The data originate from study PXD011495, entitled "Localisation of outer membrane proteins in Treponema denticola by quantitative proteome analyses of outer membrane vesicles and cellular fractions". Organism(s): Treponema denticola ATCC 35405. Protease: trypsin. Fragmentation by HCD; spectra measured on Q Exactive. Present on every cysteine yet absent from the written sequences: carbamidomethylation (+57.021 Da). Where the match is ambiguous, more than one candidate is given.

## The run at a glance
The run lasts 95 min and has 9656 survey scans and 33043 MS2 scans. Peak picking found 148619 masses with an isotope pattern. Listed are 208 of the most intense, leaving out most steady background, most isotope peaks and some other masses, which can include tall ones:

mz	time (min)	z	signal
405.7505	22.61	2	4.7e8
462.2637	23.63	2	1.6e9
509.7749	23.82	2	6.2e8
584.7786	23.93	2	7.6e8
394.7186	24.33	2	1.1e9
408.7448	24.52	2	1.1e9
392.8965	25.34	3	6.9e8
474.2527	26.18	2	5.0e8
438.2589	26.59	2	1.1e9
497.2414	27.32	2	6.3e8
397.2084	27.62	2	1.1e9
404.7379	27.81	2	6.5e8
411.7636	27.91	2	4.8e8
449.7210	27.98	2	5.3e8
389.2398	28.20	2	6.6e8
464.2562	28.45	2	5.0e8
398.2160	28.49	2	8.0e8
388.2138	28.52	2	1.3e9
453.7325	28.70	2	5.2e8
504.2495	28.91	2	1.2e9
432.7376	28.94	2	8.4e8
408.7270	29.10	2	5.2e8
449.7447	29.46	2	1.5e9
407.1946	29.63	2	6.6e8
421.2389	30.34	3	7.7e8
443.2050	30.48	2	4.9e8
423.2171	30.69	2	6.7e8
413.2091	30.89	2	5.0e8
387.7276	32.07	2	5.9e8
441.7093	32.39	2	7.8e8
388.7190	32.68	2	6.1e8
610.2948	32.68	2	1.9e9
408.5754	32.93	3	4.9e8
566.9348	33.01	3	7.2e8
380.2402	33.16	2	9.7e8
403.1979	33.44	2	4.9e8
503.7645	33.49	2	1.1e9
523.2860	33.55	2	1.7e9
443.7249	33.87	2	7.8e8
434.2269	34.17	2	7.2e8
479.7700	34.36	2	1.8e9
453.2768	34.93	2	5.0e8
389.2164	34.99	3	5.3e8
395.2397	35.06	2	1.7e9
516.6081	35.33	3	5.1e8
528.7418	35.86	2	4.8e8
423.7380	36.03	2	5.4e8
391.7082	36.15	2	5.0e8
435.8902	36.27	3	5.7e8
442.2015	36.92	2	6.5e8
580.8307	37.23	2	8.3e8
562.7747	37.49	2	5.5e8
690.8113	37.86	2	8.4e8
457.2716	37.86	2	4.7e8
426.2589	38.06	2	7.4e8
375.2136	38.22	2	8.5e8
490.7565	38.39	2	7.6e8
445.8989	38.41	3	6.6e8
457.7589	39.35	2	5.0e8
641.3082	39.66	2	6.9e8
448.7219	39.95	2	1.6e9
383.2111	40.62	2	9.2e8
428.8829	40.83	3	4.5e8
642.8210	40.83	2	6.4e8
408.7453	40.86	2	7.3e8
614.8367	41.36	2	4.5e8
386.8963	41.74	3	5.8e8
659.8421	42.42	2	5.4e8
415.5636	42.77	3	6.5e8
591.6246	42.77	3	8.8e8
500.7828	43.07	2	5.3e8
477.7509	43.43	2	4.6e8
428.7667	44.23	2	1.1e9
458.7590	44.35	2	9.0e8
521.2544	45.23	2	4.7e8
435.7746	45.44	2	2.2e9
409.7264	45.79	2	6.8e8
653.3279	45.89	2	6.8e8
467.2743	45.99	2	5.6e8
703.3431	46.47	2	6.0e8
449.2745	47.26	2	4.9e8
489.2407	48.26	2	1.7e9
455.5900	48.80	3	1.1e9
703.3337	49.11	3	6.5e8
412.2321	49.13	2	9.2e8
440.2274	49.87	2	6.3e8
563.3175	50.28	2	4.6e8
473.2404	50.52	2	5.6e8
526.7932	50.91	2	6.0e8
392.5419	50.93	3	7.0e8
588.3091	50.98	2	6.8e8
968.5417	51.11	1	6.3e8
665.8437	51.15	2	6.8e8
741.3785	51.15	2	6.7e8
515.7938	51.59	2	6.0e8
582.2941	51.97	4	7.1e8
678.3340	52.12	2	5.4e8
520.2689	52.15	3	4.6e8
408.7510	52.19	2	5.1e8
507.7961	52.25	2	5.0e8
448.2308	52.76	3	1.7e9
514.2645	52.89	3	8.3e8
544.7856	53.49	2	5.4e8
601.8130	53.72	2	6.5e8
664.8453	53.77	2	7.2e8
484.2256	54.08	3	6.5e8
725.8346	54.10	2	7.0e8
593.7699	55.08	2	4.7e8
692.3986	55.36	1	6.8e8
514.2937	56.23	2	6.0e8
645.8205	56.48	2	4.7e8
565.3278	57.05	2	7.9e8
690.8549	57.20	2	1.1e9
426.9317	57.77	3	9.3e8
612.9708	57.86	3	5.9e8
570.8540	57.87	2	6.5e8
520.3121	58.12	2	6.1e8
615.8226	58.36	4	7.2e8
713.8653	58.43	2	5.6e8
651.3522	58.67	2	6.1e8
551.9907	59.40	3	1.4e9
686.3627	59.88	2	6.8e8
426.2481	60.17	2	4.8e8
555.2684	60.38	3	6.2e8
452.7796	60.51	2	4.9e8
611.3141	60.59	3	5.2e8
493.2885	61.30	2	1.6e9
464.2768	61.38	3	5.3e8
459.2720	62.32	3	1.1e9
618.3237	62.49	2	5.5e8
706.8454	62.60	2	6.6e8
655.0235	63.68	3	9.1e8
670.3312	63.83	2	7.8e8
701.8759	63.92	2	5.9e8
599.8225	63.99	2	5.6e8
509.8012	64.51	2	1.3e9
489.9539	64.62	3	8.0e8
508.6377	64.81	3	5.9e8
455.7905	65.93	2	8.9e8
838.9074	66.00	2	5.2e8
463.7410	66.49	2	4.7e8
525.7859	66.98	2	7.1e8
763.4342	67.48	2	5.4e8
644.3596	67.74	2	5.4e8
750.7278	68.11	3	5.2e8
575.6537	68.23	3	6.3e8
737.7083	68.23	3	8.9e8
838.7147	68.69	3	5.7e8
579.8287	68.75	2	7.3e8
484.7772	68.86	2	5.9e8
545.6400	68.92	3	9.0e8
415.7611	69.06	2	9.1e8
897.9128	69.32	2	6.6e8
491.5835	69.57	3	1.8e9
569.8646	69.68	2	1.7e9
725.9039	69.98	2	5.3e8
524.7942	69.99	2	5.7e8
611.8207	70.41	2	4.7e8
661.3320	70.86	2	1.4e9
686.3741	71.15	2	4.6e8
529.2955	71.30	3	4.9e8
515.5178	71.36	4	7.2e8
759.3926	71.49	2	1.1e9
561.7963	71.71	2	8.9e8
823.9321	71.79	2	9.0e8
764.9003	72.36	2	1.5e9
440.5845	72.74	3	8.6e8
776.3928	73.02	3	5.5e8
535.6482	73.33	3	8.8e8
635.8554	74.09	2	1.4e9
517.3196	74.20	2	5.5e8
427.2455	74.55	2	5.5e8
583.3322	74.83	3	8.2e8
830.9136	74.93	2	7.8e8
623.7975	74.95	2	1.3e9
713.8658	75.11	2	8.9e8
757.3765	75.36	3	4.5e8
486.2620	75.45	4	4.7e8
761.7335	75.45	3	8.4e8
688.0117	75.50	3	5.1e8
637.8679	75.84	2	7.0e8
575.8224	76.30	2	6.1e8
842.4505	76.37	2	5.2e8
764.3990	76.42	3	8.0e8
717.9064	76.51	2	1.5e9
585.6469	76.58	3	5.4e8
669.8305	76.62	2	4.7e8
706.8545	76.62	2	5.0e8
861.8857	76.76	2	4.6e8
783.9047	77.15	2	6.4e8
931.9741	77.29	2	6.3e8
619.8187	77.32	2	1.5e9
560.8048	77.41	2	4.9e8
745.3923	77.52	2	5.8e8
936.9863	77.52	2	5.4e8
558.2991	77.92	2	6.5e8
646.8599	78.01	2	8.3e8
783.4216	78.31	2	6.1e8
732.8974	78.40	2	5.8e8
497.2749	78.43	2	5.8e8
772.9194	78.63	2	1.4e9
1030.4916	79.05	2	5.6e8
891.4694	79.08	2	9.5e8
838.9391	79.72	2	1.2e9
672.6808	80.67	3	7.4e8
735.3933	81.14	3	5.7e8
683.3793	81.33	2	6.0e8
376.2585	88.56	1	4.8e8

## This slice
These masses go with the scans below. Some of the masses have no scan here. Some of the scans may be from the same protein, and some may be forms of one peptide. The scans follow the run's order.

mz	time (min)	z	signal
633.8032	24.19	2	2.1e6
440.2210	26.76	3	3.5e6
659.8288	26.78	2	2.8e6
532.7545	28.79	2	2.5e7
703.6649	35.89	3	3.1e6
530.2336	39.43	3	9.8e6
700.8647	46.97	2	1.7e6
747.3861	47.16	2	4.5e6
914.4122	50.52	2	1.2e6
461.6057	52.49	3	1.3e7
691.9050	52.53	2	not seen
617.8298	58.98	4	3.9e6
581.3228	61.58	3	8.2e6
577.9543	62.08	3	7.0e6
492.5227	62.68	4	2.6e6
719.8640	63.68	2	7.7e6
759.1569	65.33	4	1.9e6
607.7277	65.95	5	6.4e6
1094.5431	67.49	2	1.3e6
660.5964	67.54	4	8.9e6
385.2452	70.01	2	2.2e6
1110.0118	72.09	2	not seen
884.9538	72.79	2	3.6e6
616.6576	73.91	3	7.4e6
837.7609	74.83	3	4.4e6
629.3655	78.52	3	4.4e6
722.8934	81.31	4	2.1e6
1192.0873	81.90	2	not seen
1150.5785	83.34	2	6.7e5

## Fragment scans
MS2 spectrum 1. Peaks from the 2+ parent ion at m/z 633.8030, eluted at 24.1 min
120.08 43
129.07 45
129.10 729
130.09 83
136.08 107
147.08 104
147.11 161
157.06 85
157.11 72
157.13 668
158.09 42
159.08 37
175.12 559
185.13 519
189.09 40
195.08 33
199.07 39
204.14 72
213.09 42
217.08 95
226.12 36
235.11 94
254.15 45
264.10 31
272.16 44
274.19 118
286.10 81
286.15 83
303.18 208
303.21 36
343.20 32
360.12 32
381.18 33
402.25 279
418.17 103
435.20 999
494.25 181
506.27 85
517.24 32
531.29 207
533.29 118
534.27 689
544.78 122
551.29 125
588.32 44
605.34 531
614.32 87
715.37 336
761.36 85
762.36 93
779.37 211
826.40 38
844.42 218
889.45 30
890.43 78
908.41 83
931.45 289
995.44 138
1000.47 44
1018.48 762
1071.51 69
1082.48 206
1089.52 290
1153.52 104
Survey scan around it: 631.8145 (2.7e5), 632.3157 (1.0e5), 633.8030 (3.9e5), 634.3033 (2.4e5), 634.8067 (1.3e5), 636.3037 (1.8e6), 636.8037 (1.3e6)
Assignment: IASSEM[Oxidation]TEVQR
Estimated confidence: secure
Interpreted peaks: y1-18 157.11 | a2 157.13 | y1-17 158.09 | y1 175.12 | b2 185.13 | b3-18 254.15 | b3 272.16 | y2-17 286.15 | y2 303.18 | y6-18^2 381.18 | y3 402.25 | y4 531.29 | y5-18 614.32 | y6-64 715.37 | y6-18 761.36 | y6 779.37 | y7-64 844.42 | y7 908.41 | y8-64 931.45 | y8 995.44 | y9-64 1018.48 | y9 1082.48 | y10-64 1089.52 | y10 1153.52

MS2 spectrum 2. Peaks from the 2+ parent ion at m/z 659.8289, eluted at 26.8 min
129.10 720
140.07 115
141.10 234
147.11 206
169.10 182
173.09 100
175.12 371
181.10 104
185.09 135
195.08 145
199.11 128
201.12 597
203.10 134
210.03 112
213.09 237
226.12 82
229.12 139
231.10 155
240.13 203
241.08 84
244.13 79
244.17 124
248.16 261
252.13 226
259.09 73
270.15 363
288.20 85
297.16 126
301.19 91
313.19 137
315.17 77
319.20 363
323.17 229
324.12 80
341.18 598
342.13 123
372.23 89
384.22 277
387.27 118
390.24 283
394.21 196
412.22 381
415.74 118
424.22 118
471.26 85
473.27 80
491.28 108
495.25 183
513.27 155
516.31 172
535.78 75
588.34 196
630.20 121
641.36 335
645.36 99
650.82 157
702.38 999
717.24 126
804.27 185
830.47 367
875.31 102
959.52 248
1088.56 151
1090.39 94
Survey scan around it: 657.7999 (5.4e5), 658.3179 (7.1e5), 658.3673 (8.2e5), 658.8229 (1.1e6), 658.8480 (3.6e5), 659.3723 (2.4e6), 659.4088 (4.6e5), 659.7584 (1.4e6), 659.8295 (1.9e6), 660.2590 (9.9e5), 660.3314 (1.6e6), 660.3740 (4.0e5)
Assignment: ETEEKGEEVLR
Estimated confidence: secure
Interpreted peaks: y1 175.12 | a2 203.10 | b2-18 213.09 | b2 231.10 | y2 288.20 | int EKG-18 297.16 | int EKG 315.17 | b3-18 342.13 | y3 387.27 | y7^2 415.74 | y8-18^2 471.26 | y4 516.31 | y9-18^2 535.78 | y5 645.36 | prec-18^2 650.82 | y6 702.38 | y7 830.47 | y8 959.52 | y9 1088.56

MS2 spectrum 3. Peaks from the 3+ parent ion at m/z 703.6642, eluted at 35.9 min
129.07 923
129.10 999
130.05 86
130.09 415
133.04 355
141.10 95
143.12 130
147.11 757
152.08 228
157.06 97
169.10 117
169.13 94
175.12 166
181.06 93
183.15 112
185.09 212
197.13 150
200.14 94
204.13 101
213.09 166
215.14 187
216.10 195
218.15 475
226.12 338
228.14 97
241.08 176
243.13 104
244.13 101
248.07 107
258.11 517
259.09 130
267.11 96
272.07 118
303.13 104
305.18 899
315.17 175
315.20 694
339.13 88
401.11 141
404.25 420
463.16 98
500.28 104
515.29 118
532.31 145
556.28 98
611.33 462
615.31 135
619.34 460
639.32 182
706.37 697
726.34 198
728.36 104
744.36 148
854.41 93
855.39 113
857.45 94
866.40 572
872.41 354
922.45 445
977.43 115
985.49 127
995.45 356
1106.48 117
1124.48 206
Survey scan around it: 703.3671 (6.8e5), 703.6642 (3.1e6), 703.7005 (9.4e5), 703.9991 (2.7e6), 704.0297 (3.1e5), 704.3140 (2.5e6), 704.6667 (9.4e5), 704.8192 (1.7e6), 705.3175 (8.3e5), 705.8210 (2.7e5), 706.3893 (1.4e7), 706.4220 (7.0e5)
Assignment: GAELDKNSGLEECSSQVSAK
Estimated confidence: secure
Interpreted peaks: b2 129.07 | y1-18 129.10 | y1-17 130.09 | imm(C(cam)) 133.04 | y1 147.11 | y2-18 200.14 | int EL-28 215.14 | int SQ 216.10 | y2 218.15 | int QV 228.14 | int EL 243.13 | int DK 244.13 | int CS 248.07 | b3 258.11 | int SSQ 303.13 | y3 305.18 | int SQV 315.17 | y4 404.25 | y5-17 515.29 | y5 532.31 | y6 619.34 | y7 706.37 | b7 728.36 | b9-18 854.41 | b9-17 855.39 | y8 866.40 | b9 872.41 | y9-18 977.43 | b10 985.49 | y9 995.45 | y10-18 1106.48 | y10 1124.48

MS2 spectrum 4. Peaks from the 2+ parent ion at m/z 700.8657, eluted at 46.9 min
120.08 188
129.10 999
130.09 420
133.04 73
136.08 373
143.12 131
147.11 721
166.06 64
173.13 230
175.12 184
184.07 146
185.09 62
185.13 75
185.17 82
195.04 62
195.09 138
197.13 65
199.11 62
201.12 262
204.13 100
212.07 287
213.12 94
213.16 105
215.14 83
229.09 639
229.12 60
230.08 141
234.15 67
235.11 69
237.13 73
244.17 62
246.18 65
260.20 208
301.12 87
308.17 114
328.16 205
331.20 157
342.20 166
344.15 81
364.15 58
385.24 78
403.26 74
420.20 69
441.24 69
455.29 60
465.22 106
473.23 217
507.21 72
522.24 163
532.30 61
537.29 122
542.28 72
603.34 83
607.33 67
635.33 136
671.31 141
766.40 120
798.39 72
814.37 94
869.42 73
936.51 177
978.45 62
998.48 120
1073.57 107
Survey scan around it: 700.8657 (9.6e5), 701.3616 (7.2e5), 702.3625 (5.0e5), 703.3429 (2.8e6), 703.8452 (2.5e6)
Assignment: NNVHGIYAEE[Methyl]LK
Estimated confidence: probable
Interpreted peaks: y1-18 129.10 | y1-17 130.09 | imm(Y) 136.08 | y1 147.11 | int HG 195.09 | b2-17 212.07 | b2 229.09 | int YA 235.11 | int VH 237.13 | y2 260.20 | int HGI 308.17 | b3 328.16 | int AEE[Methyl] 344.15 | int YAE 364.15 | y3-18 385.24 | y3 403.26 | b4 465.22 | int YAEE[Methyl] 507.21 | b5 522.24 | y4 532.30 | y9^2 537.29 | y5 603.34 | a6 607.33 | b6 635.33 | y6 766.40 | b7 798.39 | b8 869.42 | y8 936.51 | b9 998.48 | y9 1073.57

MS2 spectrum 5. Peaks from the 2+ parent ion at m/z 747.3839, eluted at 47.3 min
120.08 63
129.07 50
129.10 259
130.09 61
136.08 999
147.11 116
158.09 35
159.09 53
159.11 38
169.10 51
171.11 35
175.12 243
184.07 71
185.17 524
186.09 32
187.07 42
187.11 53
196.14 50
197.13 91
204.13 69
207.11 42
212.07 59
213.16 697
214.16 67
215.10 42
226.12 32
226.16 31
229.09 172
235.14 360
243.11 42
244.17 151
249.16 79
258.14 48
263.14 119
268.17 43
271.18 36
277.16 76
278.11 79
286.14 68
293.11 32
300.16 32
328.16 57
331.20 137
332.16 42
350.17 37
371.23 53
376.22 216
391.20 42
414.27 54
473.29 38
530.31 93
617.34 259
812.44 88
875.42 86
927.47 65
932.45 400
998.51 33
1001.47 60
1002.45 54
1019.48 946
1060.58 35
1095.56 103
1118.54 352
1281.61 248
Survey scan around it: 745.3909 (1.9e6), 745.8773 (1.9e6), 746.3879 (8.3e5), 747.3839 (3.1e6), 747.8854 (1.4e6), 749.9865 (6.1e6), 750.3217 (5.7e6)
Assignment: VLYVSGEESGGQIR
Estimated confidence: secure
Interpreted peaks: imm(Y) 136.08 | y1-17 158.09 | int VS-28 159.11 | int VS-18 169.10 | y1 175.12 | a2 185.17 | int GQ 186.09 | int GE 187.07 | int VS 187.11 | b2 213.16 | int YV-28 235.14 | int GGQ 243.11 | int LY-28 249.16 | int YV 263.14 | y2-17 271.18 | int LY 277.16 | int YVS-18 332.16 | int YVS 350.17 | b3 376.22 | y4 473.29 | y5 530.31 | y6 617.34 | y8 875.42 | y9 932.45 | y10-18 1001.47 | y10-17 1002.45 | y10 1019.48 | y11 1118.54 | y12 1281.61

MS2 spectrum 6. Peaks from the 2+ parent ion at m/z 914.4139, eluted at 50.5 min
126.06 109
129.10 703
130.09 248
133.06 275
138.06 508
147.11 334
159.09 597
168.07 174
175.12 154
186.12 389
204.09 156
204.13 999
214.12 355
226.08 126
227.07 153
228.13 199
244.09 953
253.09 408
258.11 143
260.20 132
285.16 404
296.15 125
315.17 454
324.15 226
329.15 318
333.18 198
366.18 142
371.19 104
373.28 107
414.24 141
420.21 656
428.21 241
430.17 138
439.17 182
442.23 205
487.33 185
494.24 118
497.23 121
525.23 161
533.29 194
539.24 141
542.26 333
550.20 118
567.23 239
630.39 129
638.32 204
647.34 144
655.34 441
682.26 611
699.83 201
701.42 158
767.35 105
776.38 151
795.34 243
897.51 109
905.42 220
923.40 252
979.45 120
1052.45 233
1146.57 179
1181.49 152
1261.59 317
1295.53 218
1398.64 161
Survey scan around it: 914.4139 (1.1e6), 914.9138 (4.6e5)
Assignment: DQWHDLQEENLSEGK
Estimated confidence: secure
Interpreted peaks: y1-18 129.10 | y1-17 130.09 | y1 147.11 | imm(W) 159.09 | y2-18 186.12 | y2 204.13 | b2-18 226.08 | b2-17 227.07 | int NL 228.13 | b2 244.09 | int HD 253.09 | int QE 258.11 | int WH-28 296.15 | y3-18 315.17 | int WH 324.15 | y3 333.18 | int HDL 366.18 | int LQE 371.19 | y4 420.21 | b3 430.17 | int WHD 439.17 | int HDLQ 494.24 | y5 533.29 | a4 539.24 | b4-17 550.20 | b4 567.23 | y6 647.34 | b5 682.26 | y12^2 699.83 | a6 767.35 | y7 776.38 | b6 795.34 | y8 905.42 | b7 923.40 | b8 1052.45 | y10 1146.57 | b9 1181.49 | y11 1261.59 | b10 1295.53

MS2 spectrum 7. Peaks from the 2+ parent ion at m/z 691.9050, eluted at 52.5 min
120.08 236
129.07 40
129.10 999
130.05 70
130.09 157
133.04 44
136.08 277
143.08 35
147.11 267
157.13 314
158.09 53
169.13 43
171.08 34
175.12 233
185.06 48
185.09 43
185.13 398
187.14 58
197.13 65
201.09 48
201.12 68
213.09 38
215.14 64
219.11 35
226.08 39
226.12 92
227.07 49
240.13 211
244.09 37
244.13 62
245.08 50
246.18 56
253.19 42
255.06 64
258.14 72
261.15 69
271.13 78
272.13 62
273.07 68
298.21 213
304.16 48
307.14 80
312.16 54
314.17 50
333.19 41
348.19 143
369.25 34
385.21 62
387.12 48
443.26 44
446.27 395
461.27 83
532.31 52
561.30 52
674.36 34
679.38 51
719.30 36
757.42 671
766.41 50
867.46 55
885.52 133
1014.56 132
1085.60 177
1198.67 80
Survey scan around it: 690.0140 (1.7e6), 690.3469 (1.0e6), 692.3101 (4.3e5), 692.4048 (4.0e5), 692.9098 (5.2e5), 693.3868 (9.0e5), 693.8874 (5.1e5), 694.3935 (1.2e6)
Assignment: ALLAEKPVDLGTR
Estimated confidence: secure
Interpreted peaks: a2 157.13 | y1-17 158.09 | y1 175.12 | b2 185.13 | b3 298.21 | int PVD 312.16 | int LAE 314.17 | y3 333.19 | b4 369.25 | y8^2 443.26 | y4 446.27 | y5 561.30 | y7 757.42 | y8 885.52 | y9 1014.56 | y10 1085.60 | y11 1198.67

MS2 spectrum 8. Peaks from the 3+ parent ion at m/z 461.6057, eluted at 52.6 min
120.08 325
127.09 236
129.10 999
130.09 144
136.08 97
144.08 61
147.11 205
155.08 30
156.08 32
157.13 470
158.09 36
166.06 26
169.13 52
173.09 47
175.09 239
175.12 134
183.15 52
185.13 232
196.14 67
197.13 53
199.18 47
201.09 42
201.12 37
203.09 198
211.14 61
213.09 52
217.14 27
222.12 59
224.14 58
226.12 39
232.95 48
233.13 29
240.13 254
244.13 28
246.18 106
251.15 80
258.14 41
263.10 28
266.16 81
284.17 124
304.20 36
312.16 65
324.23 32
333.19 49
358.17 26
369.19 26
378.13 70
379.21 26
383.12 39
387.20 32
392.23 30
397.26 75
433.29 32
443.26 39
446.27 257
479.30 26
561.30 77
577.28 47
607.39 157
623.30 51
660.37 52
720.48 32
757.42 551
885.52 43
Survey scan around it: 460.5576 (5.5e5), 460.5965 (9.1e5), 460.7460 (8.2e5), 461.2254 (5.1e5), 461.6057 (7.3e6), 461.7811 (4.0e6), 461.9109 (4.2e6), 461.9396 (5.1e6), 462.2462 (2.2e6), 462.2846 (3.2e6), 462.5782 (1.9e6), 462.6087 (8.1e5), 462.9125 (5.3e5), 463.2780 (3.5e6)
Same neutral mass as scan 7, at another charge and at about the same time. The peaks in common include scan 7's b2, y1, y3, y4, y5, y7, y8 and y8^2.
Assignment: ALLAEKPVDLGTR
Estimated confidence: secure
Interpreted peaks: a2 157.13 | y1-17 158.09 | y1 175.12 | b2 185.13 | int PVD 312.16 | y3 333.19 | y8^2 443.26 | y4 446.27 | y5 561.30 | y6 660.37 | y7 757.42 | y8 885.52

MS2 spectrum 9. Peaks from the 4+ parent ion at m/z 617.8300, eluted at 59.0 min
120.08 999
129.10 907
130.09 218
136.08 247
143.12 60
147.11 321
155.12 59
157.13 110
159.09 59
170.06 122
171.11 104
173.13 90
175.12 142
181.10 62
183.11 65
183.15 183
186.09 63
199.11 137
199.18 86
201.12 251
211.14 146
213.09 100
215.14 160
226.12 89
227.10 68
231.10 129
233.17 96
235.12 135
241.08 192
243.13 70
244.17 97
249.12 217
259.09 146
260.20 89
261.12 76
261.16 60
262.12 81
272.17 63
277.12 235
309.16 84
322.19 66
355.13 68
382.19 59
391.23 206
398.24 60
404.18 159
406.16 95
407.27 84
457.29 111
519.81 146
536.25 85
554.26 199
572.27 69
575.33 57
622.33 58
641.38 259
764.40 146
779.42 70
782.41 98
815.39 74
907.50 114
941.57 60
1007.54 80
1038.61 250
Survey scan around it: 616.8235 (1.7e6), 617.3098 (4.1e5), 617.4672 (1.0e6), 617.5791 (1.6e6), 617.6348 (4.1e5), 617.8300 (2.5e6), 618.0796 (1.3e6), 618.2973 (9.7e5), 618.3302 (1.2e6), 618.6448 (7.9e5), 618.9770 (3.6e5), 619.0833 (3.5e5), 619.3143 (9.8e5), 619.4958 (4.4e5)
Assignment: EENKAPLIFEEEPTAKPHFIK isolated at M+1
Estimated confidence: probable
Interpreted peaks: imm(F) 120.08 | y1-18 129.10 | y1-17 130.09 | y1 147.11 | a2 231.10 | b2-18 241.08 | b2 259.09 | y2 260.20 | b3-18 355.13 | int PHF 382.19 | int PTAK 398.24 | int FEE 406.16 | y3 407.27 | y9^2 519.81 | b5-18 554.26 | b5 572.27 | y10-18^2 575.33 | y5 641.38 | b7-18 764.40 | b7 782.41 | y8 941.57 | y9 1038.61

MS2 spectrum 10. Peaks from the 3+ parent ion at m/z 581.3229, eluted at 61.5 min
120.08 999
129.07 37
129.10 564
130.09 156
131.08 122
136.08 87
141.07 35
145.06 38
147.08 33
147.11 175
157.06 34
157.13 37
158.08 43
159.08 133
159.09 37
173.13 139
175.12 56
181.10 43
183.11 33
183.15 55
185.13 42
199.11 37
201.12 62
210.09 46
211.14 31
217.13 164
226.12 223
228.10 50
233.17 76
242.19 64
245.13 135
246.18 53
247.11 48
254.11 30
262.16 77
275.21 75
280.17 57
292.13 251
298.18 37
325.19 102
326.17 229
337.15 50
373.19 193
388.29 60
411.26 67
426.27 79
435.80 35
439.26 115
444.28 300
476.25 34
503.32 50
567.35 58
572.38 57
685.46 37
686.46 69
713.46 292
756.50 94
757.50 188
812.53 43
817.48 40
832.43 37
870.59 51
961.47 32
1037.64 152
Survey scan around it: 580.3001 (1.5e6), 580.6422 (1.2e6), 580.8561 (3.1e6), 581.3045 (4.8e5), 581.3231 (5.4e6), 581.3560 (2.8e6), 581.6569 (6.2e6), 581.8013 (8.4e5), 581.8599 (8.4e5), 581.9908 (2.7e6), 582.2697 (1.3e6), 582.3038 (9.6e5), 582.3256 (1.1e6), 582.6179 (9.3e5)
Assignment: ASSSPFQPQVPLDLKK
Estimated confidence: secure
Interpreted peaks: imm(F) 120.08 | y1-18 129.10 | y1-17 130.09 | a2 131.08 | b2-18 141.07 | y1 147.11 | b2 159.08 | b3-18 228.10 | y2 275.21 | int PQV 325.19 | int PLD 326.17 | int PFQ 373.19 | y3 388.29 | int PLDL 439.26 | y4 503.32 | int PLDLK 567.35 | y6 713.46 | y7 812.53 | y9 1037.64

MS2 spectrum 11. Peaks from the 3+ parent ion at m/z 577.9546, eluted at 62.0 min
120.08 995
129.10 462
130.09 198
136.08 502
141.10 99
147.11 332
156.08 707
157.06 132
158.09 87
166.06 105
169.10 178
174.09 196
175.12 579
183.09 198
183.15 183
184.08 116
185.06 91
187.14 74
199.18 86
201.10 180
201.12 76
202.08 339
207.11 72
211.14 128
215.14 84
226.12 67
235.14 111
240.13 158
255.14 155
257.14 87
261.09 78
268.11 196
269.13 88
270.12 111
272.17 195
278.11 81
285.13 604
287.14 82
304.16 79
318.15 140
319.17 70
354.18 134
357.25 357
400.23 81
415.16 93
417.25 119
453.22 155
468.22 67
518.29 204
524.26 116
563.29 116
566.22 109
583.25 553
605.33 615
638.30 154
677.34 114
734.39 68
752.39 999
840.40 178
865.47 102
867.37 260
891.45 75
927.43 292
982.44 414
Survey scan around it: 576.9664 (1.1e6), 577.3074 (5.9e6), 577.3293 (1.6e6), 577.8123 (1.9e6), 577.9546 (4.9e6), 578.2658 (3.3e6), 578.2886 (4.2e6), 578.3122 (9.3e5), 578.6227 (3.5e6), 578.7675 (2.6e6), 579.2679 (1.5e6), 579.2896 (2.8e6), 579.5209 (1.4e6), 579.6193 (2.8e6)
Assignment: FHPAANNDIFSTIER
Estimated confidence: secure
Interpreted peaks: imm(F) 120.08 | y1-17 158.09 | y1 175.12 | int PAA 240.13 | a2 257.14 | b2 285.13 | y2-17 287.14 | y2 304.16 | int PAAN 354.18 | int ANND 415.16 | y3 417.25 | b4 453.22 | int PAANN 468.22 | y4 518.29 | b5 524.26 | int PAANND 583.25 | y5 605.33 | b6 638.30 | y6-18 734.39 | y6 752.39 | y7 865.47 | b8 867.37

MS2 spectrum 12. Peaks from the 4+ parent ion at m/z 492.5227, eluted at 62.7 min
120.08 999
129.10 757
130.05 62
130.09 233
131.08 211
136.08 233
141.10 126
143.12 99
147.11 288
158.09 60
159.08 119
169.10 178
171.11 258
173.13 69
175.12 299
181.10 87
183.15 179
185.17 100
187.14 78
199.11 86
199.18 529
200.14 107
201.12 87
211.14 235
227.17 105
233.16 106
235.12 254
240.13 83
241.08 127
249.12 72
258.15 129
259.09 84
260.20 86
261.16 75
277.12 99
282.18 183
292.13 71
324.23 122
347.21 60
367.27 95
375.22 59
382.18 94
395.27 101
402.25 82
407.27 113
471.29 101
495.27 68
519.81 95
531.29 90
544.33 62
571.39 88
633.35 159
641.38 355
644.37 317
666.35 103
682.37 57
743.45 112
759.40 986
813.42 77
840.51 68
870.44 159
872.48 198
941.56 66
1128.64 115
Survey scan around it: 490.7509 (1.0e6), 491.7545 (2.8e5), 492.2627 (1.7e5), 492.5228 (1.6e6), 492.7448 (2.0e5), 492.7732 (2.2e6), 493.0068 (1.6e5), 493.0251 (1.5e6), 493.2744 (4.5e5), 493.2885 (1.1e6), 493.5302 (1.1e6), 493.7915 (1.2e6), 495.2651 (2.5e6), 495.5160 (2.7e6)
Assignment: APLIFEEEPTAKPHFIK
Estimated confidence: secure
Interpreted peaks: imm(F) 120.08 | y1-18 129.10 | y1-17 130.09 | a2 141.10 | y1 147.11 | b2 169.10 | y2 260.20 | b3 282.18 | int PLI 324.23 | a4 367.27 | b4 395.27 | y3 407.27 | y8^2 471.29 | int PHFI 495.27 | y9^2 519.81 | y4 544.33 | y5 641.38 | y7 840.51 | y8 941.56

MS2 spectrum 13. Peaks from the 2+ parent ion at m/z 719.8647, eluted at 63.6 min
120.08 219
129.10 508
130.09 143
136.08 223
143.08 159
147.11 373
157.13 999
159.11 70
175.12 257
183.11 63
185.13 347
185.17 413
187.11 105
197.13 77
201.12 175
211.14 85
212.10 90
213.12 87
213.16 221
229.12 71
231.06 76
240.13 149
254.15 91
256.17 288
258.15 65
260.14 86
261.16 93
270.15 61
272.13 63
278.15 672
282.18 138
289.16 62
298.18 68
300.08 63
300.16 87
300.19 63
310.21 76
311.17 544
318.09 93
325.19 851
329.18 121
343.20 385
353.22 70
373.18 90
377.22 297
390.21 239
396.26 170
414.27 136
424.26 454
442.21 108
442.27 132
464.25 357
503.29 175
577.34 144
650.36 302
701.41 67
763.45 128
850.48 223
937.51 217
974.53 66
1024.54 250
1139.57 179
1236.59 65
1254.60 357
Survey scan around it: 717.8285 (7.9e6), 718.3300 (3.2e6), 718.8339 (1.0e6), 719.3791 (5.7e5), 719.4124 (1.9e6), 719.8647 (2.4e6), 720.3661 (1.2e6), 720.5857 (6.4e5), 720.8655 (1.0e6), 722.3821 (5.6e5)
Assignment: AIDDSSSLFITNR
Estimated confidence: secure
Interpreted peaks: imm(F) 120.08 | a2 157.13 | y1 175.12 | b2 185.13 | y2-17 272.13 | y2 289.16 | int DDS-18 300.08 | b3 300.16 | int ITN-18 311.17 | int DDS 318.09 | int ITN 329.18 | y3-17 373.18 | y3 390.21 | y4 503.29 | y5 650.36 | y6 763.45 | y7 850.48 | y8 937.51 | y9 1024.54 | y10 1139.57 | y11-18 1236.59 | y11 1254.60

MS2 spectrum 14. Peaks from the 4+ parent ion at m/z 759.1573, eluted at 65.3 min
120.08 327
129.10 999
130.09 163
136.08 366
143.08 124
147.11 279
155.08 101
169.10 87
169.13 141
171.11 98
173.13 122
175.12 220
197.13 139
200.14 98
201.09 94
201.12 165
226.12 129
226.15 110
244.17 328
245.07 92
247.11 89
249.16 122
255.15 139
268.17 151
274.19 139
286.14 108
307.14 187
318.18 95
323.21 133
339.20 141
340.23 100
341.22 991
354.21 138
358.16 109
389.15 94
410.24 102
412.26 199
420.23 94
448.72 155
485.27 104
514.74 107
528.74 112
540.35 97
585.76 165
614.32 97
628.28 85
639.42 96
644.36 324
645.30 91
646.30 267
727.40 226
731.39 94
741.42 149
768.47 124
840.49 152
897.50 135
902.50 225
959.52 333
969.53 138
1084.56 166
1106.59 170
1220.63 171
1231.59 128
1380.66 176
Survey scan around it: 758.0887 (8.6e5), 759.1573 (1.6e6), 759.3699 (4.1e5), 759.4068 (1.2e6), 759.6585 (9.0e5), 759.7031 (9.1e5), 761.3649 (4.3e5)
Assignment: KAGLDELLEDM[Oxidation]PGAKPVAAAAAEEVKAPPK isolated at M+1
Estimated confidence: probable
Interpreted peaks: b3-18^2 120.08 | y1-18 129.10 | y1-17 130.09 | y1 147.11 | y3^2 171.11 | b2 200.14 | int PGA 226.12 | y2-18 226.15 | y2 244.17 | int PVA 268.17 | int GLD 286.14 | y3-18 323.21 | int PVAA 339.20 | y3 341.22 | int PGAK 354.21 | int LDE 358.16 | int PVAAA 410.24 | y4 412.26 | b5 485.27 | y5 540.35 | b6 614.32 | y6 639.42 | b7 727.40 | y7 768.47 | b8 840.49 | y8 897.50 | b9 969.53 | b10 1084.56 | b11 1231.59

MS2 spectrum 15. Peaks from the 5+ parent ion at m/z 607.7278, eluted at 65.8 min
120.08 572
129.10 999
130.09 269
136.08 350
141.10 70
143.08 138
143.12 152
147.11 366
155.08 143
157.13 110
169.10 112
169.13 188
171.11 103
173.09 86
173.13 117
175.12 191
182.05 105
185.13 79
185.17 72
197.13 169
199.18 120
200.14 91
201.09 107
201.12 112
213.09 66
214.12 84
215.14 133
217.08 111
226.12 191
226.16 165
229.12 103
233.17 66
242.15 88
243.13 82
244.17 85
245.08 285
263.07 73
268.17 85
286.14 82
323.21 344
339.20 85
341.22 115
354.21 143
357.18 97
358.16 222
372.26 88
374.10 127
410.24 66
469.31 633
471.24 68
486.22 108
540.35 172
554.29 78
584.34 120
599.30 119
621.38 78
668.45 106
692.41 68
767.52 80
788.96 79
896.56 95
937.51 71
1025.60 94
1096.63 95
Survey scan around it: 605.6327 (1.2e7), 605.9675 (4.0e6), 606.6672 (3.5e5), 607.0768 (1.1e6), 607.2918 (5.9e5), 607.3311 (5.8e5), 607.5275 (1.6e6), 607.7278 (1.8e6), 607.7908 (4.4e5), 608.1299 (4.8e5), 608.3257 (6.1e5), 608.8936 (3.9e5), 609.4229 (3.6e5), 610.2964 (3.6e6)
Assignment: AGLDELLEDM[Oxidation]PGAKPVAAAAAEEVKAPPKK isolated at M+2
Estimated confidence: probable
Not ruled out: AGLDELLEDMP[Oxidation]GAKPVAAAAAEEVKAPPKK isolated at M+2 - outside chance
Interpreted peaks (top candidate): y1-18 129.10 | y1-17 130.09 | y1 147.11 | int AAA 214.12 | int PGA 226.12 | b3 242.15 | int PVA 268.17 | int GLD 286.14 | int PPK 323.21 | int PVAA 339.20 | int PGAK 354.21 | b4 357.18 | int LDE 358.16 | y3 372.26 | int PVAAA 410.24 | y4 469.31 | int LDEL 471.24 | b5 486.22 | y5 540.35 | y11^2 584.34 | b6 599.30 | y6 668.45 | y7 767.52 | y16^2 788.96 | y8 896.56 | y9 1025.60 | y10 1096.63

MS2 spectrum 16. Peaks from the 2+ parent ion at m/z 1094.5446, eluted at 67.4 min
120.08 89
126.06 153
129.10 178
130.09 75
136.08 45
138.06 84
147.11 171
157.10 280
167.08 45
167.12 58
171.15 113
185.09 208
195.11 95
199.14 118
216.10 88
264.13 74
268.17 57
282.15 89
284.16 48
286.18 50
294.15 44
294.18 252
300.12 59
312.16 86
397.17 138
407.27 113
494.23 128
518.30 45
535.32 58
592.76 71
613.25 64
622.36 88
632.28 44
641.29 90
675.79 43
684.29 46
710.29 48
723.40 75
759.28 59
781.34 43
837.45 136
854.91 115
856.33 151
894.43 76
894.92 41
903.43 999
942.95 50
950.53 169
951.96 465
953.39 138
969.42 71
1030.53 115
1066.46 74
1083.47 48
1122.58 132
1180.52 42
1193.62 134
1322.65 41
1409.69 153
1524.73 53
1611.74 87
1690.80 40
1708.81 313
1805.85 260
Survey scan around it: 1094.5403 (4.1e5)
Assignment: VVSPPPSDSEAGDINTSQLFK
Estimated confidence: secure
Interpreted peaks: imm(F) 120.08 | y1-18 129.10 | y1-17 130.09 | y1 147.11 | int SP-28 157.10 | int SP-18 167.08 | int PP-28 167.12 | a2 171.15 | int SP 185.09 | int PP 195.11 | b2 199.14 | int NT 216.10 | int SPP-18 264.13 | b3-18 268.17 | int SPP 282.15 | int VSP 284.16 | b3 286.18 | y2 294.18 | int PSD 300.12 | int PPSD 397.17 | y3 407.27 | int PPPSD 494.23 | y4-17 518.30 | y4 535.32 | int PPSDSE 613.25 | y5 622.36 | y6 723.40 | y7 837.45 | y16^2 854.91 | y17-18^2 894.43 | y17-17^2 894.92 | y17^2 903.43 | y18-18^2 942.95 | y8 950.53 | y18^2 951.96 | y10 1122.58 | y11 1193.62 | y12 1322.65 | y13 1409.69 | y14 1524.73 | y15 1611.74 | y16-18 1690.80 | y16 1708.81 | y17 1805.85

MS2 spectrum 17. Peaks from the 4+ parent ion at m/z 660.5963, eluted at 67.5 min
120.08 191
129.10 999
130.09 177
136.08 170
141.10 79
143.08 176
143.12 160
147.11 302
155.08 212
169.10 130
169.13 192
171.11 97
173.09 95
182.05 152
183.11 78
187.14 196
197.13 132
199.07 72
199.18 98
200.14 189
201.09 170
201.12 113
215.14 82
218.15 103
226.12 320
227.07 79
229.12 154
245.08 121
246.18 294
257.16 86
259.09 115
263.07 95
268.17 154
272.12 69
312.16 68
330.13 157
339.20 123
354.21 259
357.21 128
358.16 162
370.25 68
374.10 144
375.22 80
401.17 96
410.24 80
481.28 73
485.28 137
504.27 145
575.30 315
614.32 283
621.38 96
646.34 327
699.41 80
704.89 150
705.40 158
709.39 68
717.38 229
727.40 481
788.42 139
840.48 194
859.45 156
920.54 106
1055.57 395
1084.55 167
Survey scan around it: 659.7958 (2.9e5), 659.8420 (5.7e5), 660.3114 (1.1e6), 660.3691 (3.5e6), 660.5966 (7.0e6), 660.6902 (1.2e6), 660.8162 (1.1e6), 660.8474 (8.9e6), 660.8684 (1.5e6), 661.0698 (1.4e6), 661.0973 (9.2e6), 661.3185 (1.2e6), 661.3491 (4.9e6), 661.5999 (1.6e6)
Assignment: KAGLDELLEDM[Oxidation]PGAKPVAAAAAEEVK
Estimated confidence: secure
Interpreted peaks: b3-18^2 120.08 | y1-18 129.10 | y1-17 130.09 | int AA 143.08 | int GL-28 143.12 | y1 147.11 | int PG 155.08 | int PV-28 169.13 | int GL 171.11 | int AE-28 173.09 | b2-17 183.11 | int PV 197.13 | b2 200.14 | int AE 201.09 | int LD-28 201.12 | int PGA 226.12 | int DE-18 227.07 | int LD 229.12 | int DE 245.08 | y2 246.18 | b3 257.16 | int EE 259.09 | int DM[Oxidation] 263.07 | int PVA 268.17 | int AAE 272.12 | int AEE 330.13 | int PVAA 339.20 | int PGAK 354.21 | y3-18 357.21 | int LDE 358.16 | b4 370.25 | y3 375.22 | int AAEE 401.17 | int PVAAA 410.24 | int PVAAAA 481.28 | b5 485.28 | y4 504.27 | y5 575.30 | b6 614.32 | y6 646.34 | a7 699.41 | y15^2 704.89 | y15^2 M+1 705.40 | b7-18 709.39 | y7 717.38 | b7 727.40 | y8 788.42 | b8 840.48 | y9 859.45 | y11 1055.57 | b10 1084.55

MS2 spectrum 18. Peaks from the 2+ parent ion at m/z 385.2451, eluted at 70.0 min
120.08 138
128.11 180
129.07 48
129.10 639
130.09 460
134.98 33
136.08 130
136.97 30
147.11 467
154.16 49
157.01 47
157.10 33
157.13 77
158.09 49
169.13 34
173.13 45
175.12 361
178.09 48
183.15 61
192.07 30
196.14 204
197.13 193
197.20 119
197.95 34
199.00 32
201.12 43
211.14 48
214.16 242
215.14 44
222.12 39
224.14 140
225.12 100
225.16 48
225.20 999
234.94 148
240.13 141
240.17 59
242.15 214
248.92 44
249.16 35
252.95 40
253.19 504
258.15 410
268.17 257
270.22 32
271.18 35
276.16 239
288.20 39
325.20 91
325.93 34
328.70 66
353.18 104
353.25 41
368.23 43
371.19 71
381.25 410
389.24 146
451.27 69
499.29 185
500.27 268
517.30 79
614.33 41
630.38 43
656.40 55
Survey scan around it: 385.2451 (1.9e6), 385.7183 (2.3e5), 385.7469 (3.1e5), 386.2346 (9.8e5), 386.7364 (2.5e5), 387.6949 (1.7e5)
Assignment: [Delta:H(2)C(2)]-IAAVLEK
Estimated confidence: favoured
Not ruled out: LVPALEK - outside chance
Interpreted peaks (top candidate): y1-18 129.10 | y1-17 130.09 | y1 147.11 | a2 183.15 | b2 211.14 | int AAV 242.15 | y2-18 258.15 | y2 276.16 | a4 353.25 | b4 381.25 | y3 389.24 | y6 630.38

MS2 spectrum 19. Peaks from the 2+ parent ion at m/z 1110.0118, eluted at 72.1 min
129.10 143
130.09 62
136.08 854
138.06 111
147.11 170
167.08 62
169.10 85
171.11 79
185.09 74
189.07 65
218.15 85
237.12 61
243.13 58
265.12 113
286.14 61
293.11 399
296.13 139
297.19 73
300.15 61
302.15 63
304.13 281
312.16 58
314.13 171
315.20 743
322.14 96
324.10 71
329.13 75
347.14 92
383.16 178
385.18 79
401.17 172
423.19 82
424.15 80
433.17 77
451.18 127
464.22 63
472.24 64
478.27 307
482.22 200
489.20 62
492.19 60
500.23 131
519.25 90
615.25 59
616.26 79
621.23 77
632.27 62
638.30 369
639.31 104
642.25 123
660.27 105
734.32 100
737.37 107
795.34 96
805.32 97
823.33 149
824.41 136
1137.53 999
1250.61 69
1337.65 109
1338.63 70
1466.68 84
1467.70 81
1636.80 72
Assignment: GTYEMGLESIPSESVCYPAK isolated at M+1
Estimated confidence: secure
Interpreted peaks: y1-18 129.10 | y1-17 130.09 | imm(Y) 136.08 | y1 147.11 | int PS-18 167.08 | int PA 169.10 | int GL 171.11 | int PS 185.09 | int MG 189.07 | y2 218.15 | int TY-28 237.12 | int LE 243.13 | int TY 265.12 | int YE 293.11 | y3-18 297.19 | int GLE 300.15 | int MGL 302.15 | b3-18 304.13 | int PSE 314.13 | y3 315.20 | b3 322.14 | int CY 324.10 | int SVC-18 329.13 | int SVC 347.14 | int PSES 401.17 | a4 423.19 | int YEM 424.15 | b4-18 433.17 | b4 451.18 | y4 478.27 | int CYPA 492.19 | int PSESV 500.23 | b6-18 621.23 | y5 638.30 | int PSESVC 660.27 | b7-18 734.32 | y6 737.37 | y7 824.41 | y10 1137.53 | y11 1250.61 | y12 1337.65 | y13 1466.68 | y15 1636.80

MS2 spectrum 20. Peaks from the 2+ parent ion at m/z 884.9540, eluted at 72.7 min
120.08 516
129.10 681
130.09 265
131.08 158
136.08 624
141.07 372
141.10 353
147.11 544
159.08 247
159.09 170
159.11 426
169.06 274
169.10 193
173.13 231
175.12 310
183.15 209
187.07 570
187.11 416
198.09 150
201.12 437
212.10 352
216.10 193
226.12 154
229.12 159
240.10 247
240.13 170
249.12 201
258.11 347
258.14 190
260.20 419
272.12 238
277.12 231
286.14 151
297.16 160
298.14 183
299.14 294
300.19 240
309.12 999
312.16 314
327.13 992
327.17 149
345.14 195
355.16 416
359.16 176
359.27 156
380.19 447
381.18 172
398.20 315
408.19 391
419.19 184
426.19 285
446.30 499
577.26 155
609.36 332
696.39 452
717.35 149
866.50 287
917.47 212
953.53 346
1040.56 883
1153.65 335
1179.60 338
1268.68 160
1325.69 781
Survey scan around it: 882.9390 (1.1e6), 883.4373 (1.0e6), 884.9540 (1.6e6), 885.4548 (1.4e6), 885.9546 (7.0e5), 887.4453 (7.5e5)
Assignment: EGASVGDISSGLSYSVIK
Estimated confidence: secure
Interpreted peaks: y1-18 129.10 | y1-17 130.09 | imm(Y) 136.08 | y1 147.11 | a2 159.08 | int SV-28 159.11 | b2-18 169.06 | int SV-18 169.10 | int IS-28 173.13 | b2 187.07 | int SV 187.11 | int GAS-18 198.09 | int IS 201.12 | int GAS 216.10 | int DI 229.12 | b3-18 240.10 | int ASV-18 240.13 | b3 258.11 | int ASV 258.14 | y2 260.20 | int VGD 272.12 | int GDI 286.14 | int SVI 300.19 | b4-18 327.13 | b4 345.14 | y3 359.27 | y4 446.30 | y5 609.36 | y6 696.39 | y8 866.50 | y9 953.53 | y10 1040.56 | y11 1153.65 | y12 1268.68 | y13 1325.69

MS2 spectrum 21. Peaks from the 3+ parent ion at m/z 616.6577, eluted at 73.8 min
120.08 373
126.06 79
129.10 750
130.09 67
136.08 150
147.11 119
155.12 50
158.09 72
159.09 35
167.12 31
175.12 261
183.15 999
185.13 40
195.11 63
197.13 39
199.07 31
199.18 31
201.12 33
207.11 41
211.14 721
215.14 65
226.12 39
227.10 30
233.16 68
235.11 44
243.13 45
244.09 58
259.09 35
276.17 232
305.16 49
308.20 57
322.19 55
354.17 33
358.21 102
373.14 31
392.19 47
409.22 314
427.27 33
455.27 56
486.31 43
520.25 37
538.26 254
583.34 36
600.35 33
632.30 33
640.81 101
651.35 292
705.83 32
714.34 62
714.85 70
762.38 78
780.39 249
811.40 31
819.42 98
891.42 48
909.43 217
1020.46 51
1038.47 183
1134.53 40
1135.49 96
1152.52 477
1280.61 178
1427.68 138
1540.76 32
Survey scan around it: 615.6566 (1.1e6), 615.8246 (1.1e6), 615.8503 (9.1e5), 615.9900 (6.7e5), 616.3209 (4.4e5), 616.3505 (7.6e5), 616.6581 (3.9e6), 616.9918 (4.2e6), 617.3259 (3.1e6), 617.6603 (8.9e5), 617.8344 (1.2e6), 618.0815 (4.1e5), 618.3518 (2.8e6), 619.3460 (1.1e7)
Assignment: LPPLFKNEEELESFR
Estimated confidence: secure
Interpreted peaks: imm(F) 120.08 | y1-17 158.09 | int PP-28 167.12 | y1 175.12 | a2 183.15 | int PP 195.11 | int SF-28 207.11 | b2 211.14 | int EL-28 215.14 | int SF 235.11 | int EL 243.13 | int NE 244.09 | int EE 259.09 | int FK 276.17 | y2-17 305.16 | b3 308.20 | y2 322.19 | int PLF 358.21 | int NEE 373.14 | y3-17 392.19 | y3 409.22 | int PPLF 455.27 | y4-18 520.25 | y4 538.26 | int PLFKN 600.35 | y10-17^2 632.30 | y10^2 640.81 | y5 651.35 | y11-17^2 705.83 | y11^2 714.34 | y11^2 M+1 714.85 | y6-18 762.38 | y6 780.39 | y13^2 819.42 | y7-18 891.42 | y7 909.43 | y8-18 1020.46 | y8 1038.47 | y9-17 1135.49 | y9 1152.52 | y10 1280.61 | y11 1427.68 | y12 1540.76

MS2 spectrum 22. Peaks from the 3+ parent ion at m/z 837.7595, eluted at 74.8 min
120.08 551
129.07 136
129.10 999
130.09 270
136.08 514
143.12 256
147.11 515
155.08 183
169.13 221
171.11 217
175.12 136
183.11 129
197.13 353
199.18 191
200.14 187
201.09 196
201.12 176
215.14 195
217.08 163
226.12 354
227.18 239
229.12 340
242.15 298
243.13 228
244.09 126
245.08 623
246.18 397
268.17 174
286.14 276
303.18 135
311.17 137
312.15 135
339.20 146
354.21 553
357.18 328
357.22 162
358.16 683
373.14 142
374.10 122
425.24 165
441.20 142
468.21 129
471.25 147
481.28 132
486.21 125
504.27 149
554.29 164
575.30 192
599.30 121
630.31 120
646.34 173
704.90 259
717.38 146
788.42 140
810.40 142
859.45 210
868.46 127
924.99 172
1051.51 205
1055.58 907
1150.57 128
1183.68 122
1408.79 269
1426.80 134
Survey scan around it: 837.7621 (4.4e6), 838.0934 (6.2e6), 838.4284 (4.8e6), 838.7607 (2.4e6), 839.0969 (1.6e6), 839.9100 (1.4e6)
Against scan 17, the neutral mass is about 128.10 Da lighter. The peaks in common include scan 17's y4, y5, y6, y7, y8, y9, y11 and y15^2. Shifted by that mass: scan 17's b3 to 129.07 (b2 here), b4 to 242.15 (b3 here), b5 to 357.18 (b4 here), b7 to 599.30 (b6 here).
Assignment: AGLDELLEDM[Oxidation]PGAKPVAAAAAEEVK
Estimated confidence: secure
Interpreted peaks: b2 129.07 | y1-18 129.10 | y1-17 130.09 | y1 147.11 | int PGA 226.12 | b3 242.15 | y2 246.18 | int PVA 268.17 | int GLD 286.14 | int PVAA 339.20 | int PGAK 354.21 | b4 357.18 | y3-18 357.22 | int LDE 358.16 | b5-18 468.21 | y10-17^2 471.25 | int PVAAAA 481.28 | y4 504.27 | y5 575.30 | b6 599.30 | y6 646.34 | y15^2 704.90 | y7 717.38 | y8 788.42 | y9 859.45 | y11 1055.58 | y12 1183.68 | y15 1408.79

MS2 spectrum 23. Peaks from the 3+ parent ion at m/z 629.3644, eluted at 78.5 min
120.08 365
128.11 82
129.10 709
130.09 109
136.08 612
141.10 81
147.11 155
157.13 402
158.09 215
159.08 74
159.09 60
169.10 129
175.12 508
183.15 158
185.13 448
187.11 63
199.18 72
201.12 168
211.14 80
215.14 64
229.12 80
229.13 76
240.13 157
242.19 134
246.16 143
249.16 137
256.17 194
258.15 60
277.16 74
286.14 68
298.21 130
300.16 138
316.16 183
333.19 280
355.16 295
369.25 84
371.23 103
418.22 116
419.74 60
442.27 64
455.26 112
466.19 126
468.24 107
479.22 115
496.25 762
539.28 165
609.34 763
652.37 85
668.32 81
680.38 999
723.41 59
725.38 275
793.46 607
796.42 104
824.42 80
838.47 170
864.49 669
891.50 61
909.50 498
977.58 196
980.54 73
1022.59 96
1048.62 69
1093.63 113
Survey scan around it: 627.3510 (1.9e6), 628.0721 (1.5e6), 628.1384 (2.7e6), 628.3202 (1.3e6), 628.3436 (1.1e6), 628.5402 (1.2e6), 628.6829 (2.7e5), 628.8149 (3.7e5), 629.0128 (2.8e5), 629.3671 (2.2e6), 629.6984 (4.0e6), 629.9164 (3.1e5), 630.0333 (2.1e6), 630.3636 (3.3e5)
Assignment: LKEPAADLAIALALYSAR
Estimated confidence: secure
Interpreted peaks: imm(Y) 136.08 | int PA-28 141.10 | int LA-28 157.13 | y1-17 158.09 | int SA 159.08 | int PA 169.10 | y1 175.12 | int LA 185.13 | int DL-28 201.12 | int DL 229.12 | y2-17 229.13 | int PAA 240.13 | b2 242.19 | y2 246.16 | int LY-28 249.16 | int AIA 256.17 | int KE 258.15 | int LY 277.16 | int LAI 298.21 | int ADL 300.16 | y3-17 316.16 | y3 333.19 | int PAAD 355.16 | int LAIA 369.25 | b3 371.23 | b8^2 419.74 | b9^2 455.26 | int PAADL 468.24 | y4-17 479.22 | y4 496.25 | y5 609.34 | y6 680.38 | b7 725.38 | y7 793.46 | b8 838.47 | y8 864.49 | b9-18 891.50 | b9 909.50 | y9 977.58 | b10 1022.59 | y10 1048.62 | b11 1093.63

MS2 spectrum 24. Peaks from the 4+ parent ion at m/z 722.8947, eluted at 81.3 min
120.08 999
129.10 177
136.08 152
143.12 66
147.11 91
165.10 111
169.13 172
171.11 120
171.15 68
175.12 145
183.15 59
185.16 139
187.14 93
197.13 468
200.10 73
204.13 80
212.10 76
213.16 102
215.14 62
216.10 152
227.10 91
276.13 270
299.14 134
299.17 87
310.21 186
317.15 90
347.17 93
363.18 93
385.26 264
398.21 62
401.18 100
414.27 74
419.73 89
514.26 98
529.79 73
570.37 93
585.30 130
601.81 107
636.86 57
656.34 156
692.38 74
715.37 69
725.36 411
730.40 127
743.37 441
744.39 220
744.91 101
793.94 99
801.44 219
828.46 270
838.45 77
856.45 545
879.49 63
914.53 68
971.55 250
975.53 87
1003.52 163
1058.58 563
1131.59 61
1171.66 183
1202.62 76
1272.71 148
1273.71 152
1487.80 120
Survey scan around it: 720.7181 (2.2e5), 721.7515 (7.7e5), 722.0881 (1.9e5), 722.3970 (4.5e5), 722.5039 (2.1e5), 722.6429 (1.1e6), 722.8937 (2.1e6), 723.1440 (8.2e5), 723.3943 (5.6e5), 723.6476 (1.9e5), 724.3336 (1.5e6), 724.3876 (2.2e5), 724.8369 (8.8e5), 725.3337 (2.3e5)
Assignment: REDIAASIFQAVVSQTISGLACGKPIR isolated at M+1
Estimated confidence: secure
Interpreted peaks: imm(F) 120.08 | int AV-28 143.12 | int AV 171.11 | y1 175.12 | int TI-28 187.14 | int TI-18 197.13 | int QA 200.10 | int TI 215.14 | int SQ 216.10 | int FQ 276.13 | int SQT-18 299.14 | int QAV 299.17 | int SQT 317.15 | int FQA 347.17 | b7-18^2 363.18 | y3 385.26 | b3 401.18 | b8-18^2 419.73 | b4 514.26 | y10^2 529.79 | y5 570.37 | b5 585.30 | b11^2 601.81 | y12^2 636.86 | b6 656.34 | a7 715.37 | b7-18 725.36 | y6 730.40 | b7 743.37 | y15^2 793.94 | y7 801.44 | a8 828.46 | b8-18 838.45 | b8 856.45 | y8 914.53 | y9 971.55 | a9 975.53 | b9 1003.52 | y10 1058.58 | b10 1131.59 | y11 1171.66 | b11 1202.62 | y12 1272.71 | y12 M+1 1273.71 | b14 1487.80

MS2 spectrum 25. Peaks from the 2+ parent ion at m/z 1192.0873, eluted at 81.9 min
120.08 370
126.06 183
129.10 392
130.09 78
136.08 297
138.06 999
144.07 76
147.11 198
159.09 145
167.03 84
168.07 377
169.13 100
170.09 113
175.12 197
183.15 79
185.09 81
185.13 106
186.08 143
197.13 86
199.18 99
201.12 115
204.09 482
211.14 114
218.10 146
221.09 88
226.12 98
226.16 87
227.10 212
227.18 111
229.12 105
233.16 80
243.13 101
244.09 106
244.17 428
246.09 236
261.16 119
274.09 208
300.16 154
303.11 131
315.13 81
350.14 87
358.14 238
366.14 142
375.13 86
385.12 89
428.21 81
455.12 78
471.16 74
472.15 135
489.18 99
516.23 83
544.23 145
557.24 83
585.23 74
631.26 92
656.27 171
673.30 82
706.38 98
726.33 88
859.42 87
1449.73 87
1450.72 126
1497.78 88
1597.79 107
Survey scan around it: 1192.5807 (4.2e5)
Assignment: no reliable match

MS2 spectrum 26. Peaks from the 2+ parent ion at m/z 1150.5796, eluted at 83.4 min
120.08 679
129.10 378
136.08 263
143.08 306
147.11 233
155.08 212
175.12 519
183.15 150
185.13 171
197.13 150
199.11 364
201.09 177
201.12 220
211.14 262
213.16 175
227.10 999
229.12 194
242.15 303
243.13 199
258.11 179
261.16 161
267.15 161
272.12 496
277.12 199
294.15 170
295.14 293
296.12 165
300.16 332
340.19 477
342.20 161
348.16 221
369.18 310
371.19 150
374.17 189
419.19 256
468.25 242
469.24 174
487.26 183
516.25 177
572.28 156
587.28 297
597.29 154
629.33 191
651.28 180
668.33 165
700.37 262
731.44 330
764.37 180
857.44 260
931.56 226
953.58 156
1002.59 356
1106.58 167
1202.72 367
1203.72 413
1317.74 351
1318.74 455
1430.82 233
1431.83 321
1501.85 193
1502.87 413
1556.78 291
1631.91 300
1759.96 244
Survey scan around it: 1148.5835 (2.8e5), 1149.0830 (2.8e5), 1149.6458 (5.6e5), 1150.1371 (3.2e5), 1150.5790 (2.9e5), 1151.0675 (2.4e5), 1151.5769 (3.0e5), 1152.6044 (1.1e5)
Assignment: AAEFFLPGVDFLLDIGGQDM[Oxidation]K isolated at M+1
Estimated confidence: uncertain
Interpreted peaks: imm(F) 120.08 | y1-18 129.10 | b2 143.08 | y1 147.11 | b3 272.12 | y2-17 277.12 | y2 294.15 | b4 419.19 | y6-64 587.28 | y6 651.28 | y7-64 700.37 | y7 764.37

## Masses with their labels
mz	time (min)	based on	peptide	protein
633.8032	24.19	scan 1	IASSEM[Oxidation]TEVQR	CoA-substrate-specific enzyme activase domain protein (Q73M16)
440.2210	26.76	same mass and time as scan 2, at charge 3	ETEEKGEEVLR	CoA-substrate-specific enzyme activase domain protein (Q73M16)
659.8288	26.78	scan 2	ETEEKGEEVLR	CoA-substrate-specific enzyme activase domain protein (Q73M16)
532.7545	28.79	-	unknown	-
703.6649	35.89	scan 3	GAELDKNSGLEECSSQVSAK	CoA-substrate-specific enzyme activase domain protein (Q73M16)
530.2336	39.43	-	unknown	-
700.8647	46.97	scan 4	NNVHGIYAEE[Methyl]LK	grdD
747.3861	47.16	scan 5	VLYVSGEESGGQIR	radA
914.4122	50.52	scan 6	DQWHDLQEENLSEGK	CoA-substrate-specific enzyme activase domain protein (Q73M16)
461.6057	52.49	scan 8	ALLAEKPVDLGTR	CoA-substrate-specific enzyme activase domain protein (Q73M16)
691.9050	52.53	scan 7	ALLAEKPVDLGTR	CoA-substrate-specific enzyme activase domain protein (Q73M16)
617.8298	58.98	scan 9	EENKAPLIFEEEPTAKPHFIK isolated at M+1	CoA-substrate-specific enzyme activase domain protein (Q73M16)
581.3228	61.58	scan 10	ASSSPFQPQVPLDLKK	CoA-substrate-specific enzyme activase domain protein (Q73M16)
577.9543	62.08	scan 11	FHPAANNDIFSTIER	CoA-substrate-specific enzyme activase domain protein (Q73M16)
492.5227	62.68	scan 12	APLIFEEEPTAKPHFIK	CoA-substrate-specific enzyme activase domain protein (Q73M16)
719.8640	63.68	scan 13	AIDDSSSLFITNR	radA
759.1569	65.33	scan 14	KAGLDELLEDM[Oxidation]PGAKPVAAAAAEEVKAPPK isolated at M+1	grdD
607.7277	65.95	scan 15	AGLDELLEDM[Oxidation]PGAKPVAAAAAEEVKAPPKK isolated at M+2 (site uncertain)	grdD
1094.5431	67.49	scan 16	VVSPPPSDSEAGDINTSQLFK	radA
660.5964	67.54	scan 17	KAGLDELLEDM[Oxidation]PGAKPVAAAAAEEVK	grdD
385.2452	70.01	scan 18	[Delta:H(2)C(2)]-IAAVLEK (uncertain)	radA, if the peptide is right
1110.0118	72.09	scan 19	GTYEMGLESIPSESVCYPAK isolated at M+1	CoA-substrate-specific enzyme activase domain protein (Q73M16)
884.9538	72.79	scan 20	EGASVGDISSGLSYSVIK	CoA-substrate-specific enzyme activase domain protein (Q73M16)
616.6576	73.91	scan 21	LPPLFKNEEELESFR	CoA-substrate-specific enzyme activase domain protein (Q73M16)
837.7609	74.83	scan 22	AGLDELLEDM[Oxidation]PGAKPVAAAAAEEVK	grdD
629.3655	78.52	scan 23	LKEPAADLAIALALYSAR	radA
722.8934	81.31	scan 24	REDIAASIFQAVVSQTISGLACGKPIR isolated at M+1	CoA-substrate-specific enzyme activase domain protein (Q73M16)
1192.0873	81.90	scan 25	unknown	-
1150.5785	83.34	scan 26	AAEFFLPGVDFLLDIGGQDM[Oxidation]K isolated at M+1 (uncertain)	CoA-substrate-specific enzyme activase domain protein (Q73M16), if the peptide is right

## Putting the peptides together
- Scans 1, 2, 3, 6, 7, 8, 9, 10, 11, 12, 19, 20, 21 and 24: 13 peptides of CoA-substrate-specific enzyme activase domain protein (TDE_1695, Q73M16). These scans cover residues 190-216, 274-289, 299-319, 330-355, 526-538, 553-570, 633-647, 702-721, 793-812, 924-934 and 1314-1328 of its 1500 residues. Scan 26 may belong here too.
- Scans 4, 14, 15, 17 and 22: 5 peptides of Glycine reductase complex protein GrdD (grdD, Q73R52). These scans cover residues 280-291 and 295-325 of its 384 residues.
- Scans 5, 13, 16 and 23: 4 peptides of DNA repair protein RadA (radA, Q73JX0). These scans cover residues 126-139, 279-291, 369-386 and 428-448 of its 462 residues. Scan 18 may belong here too.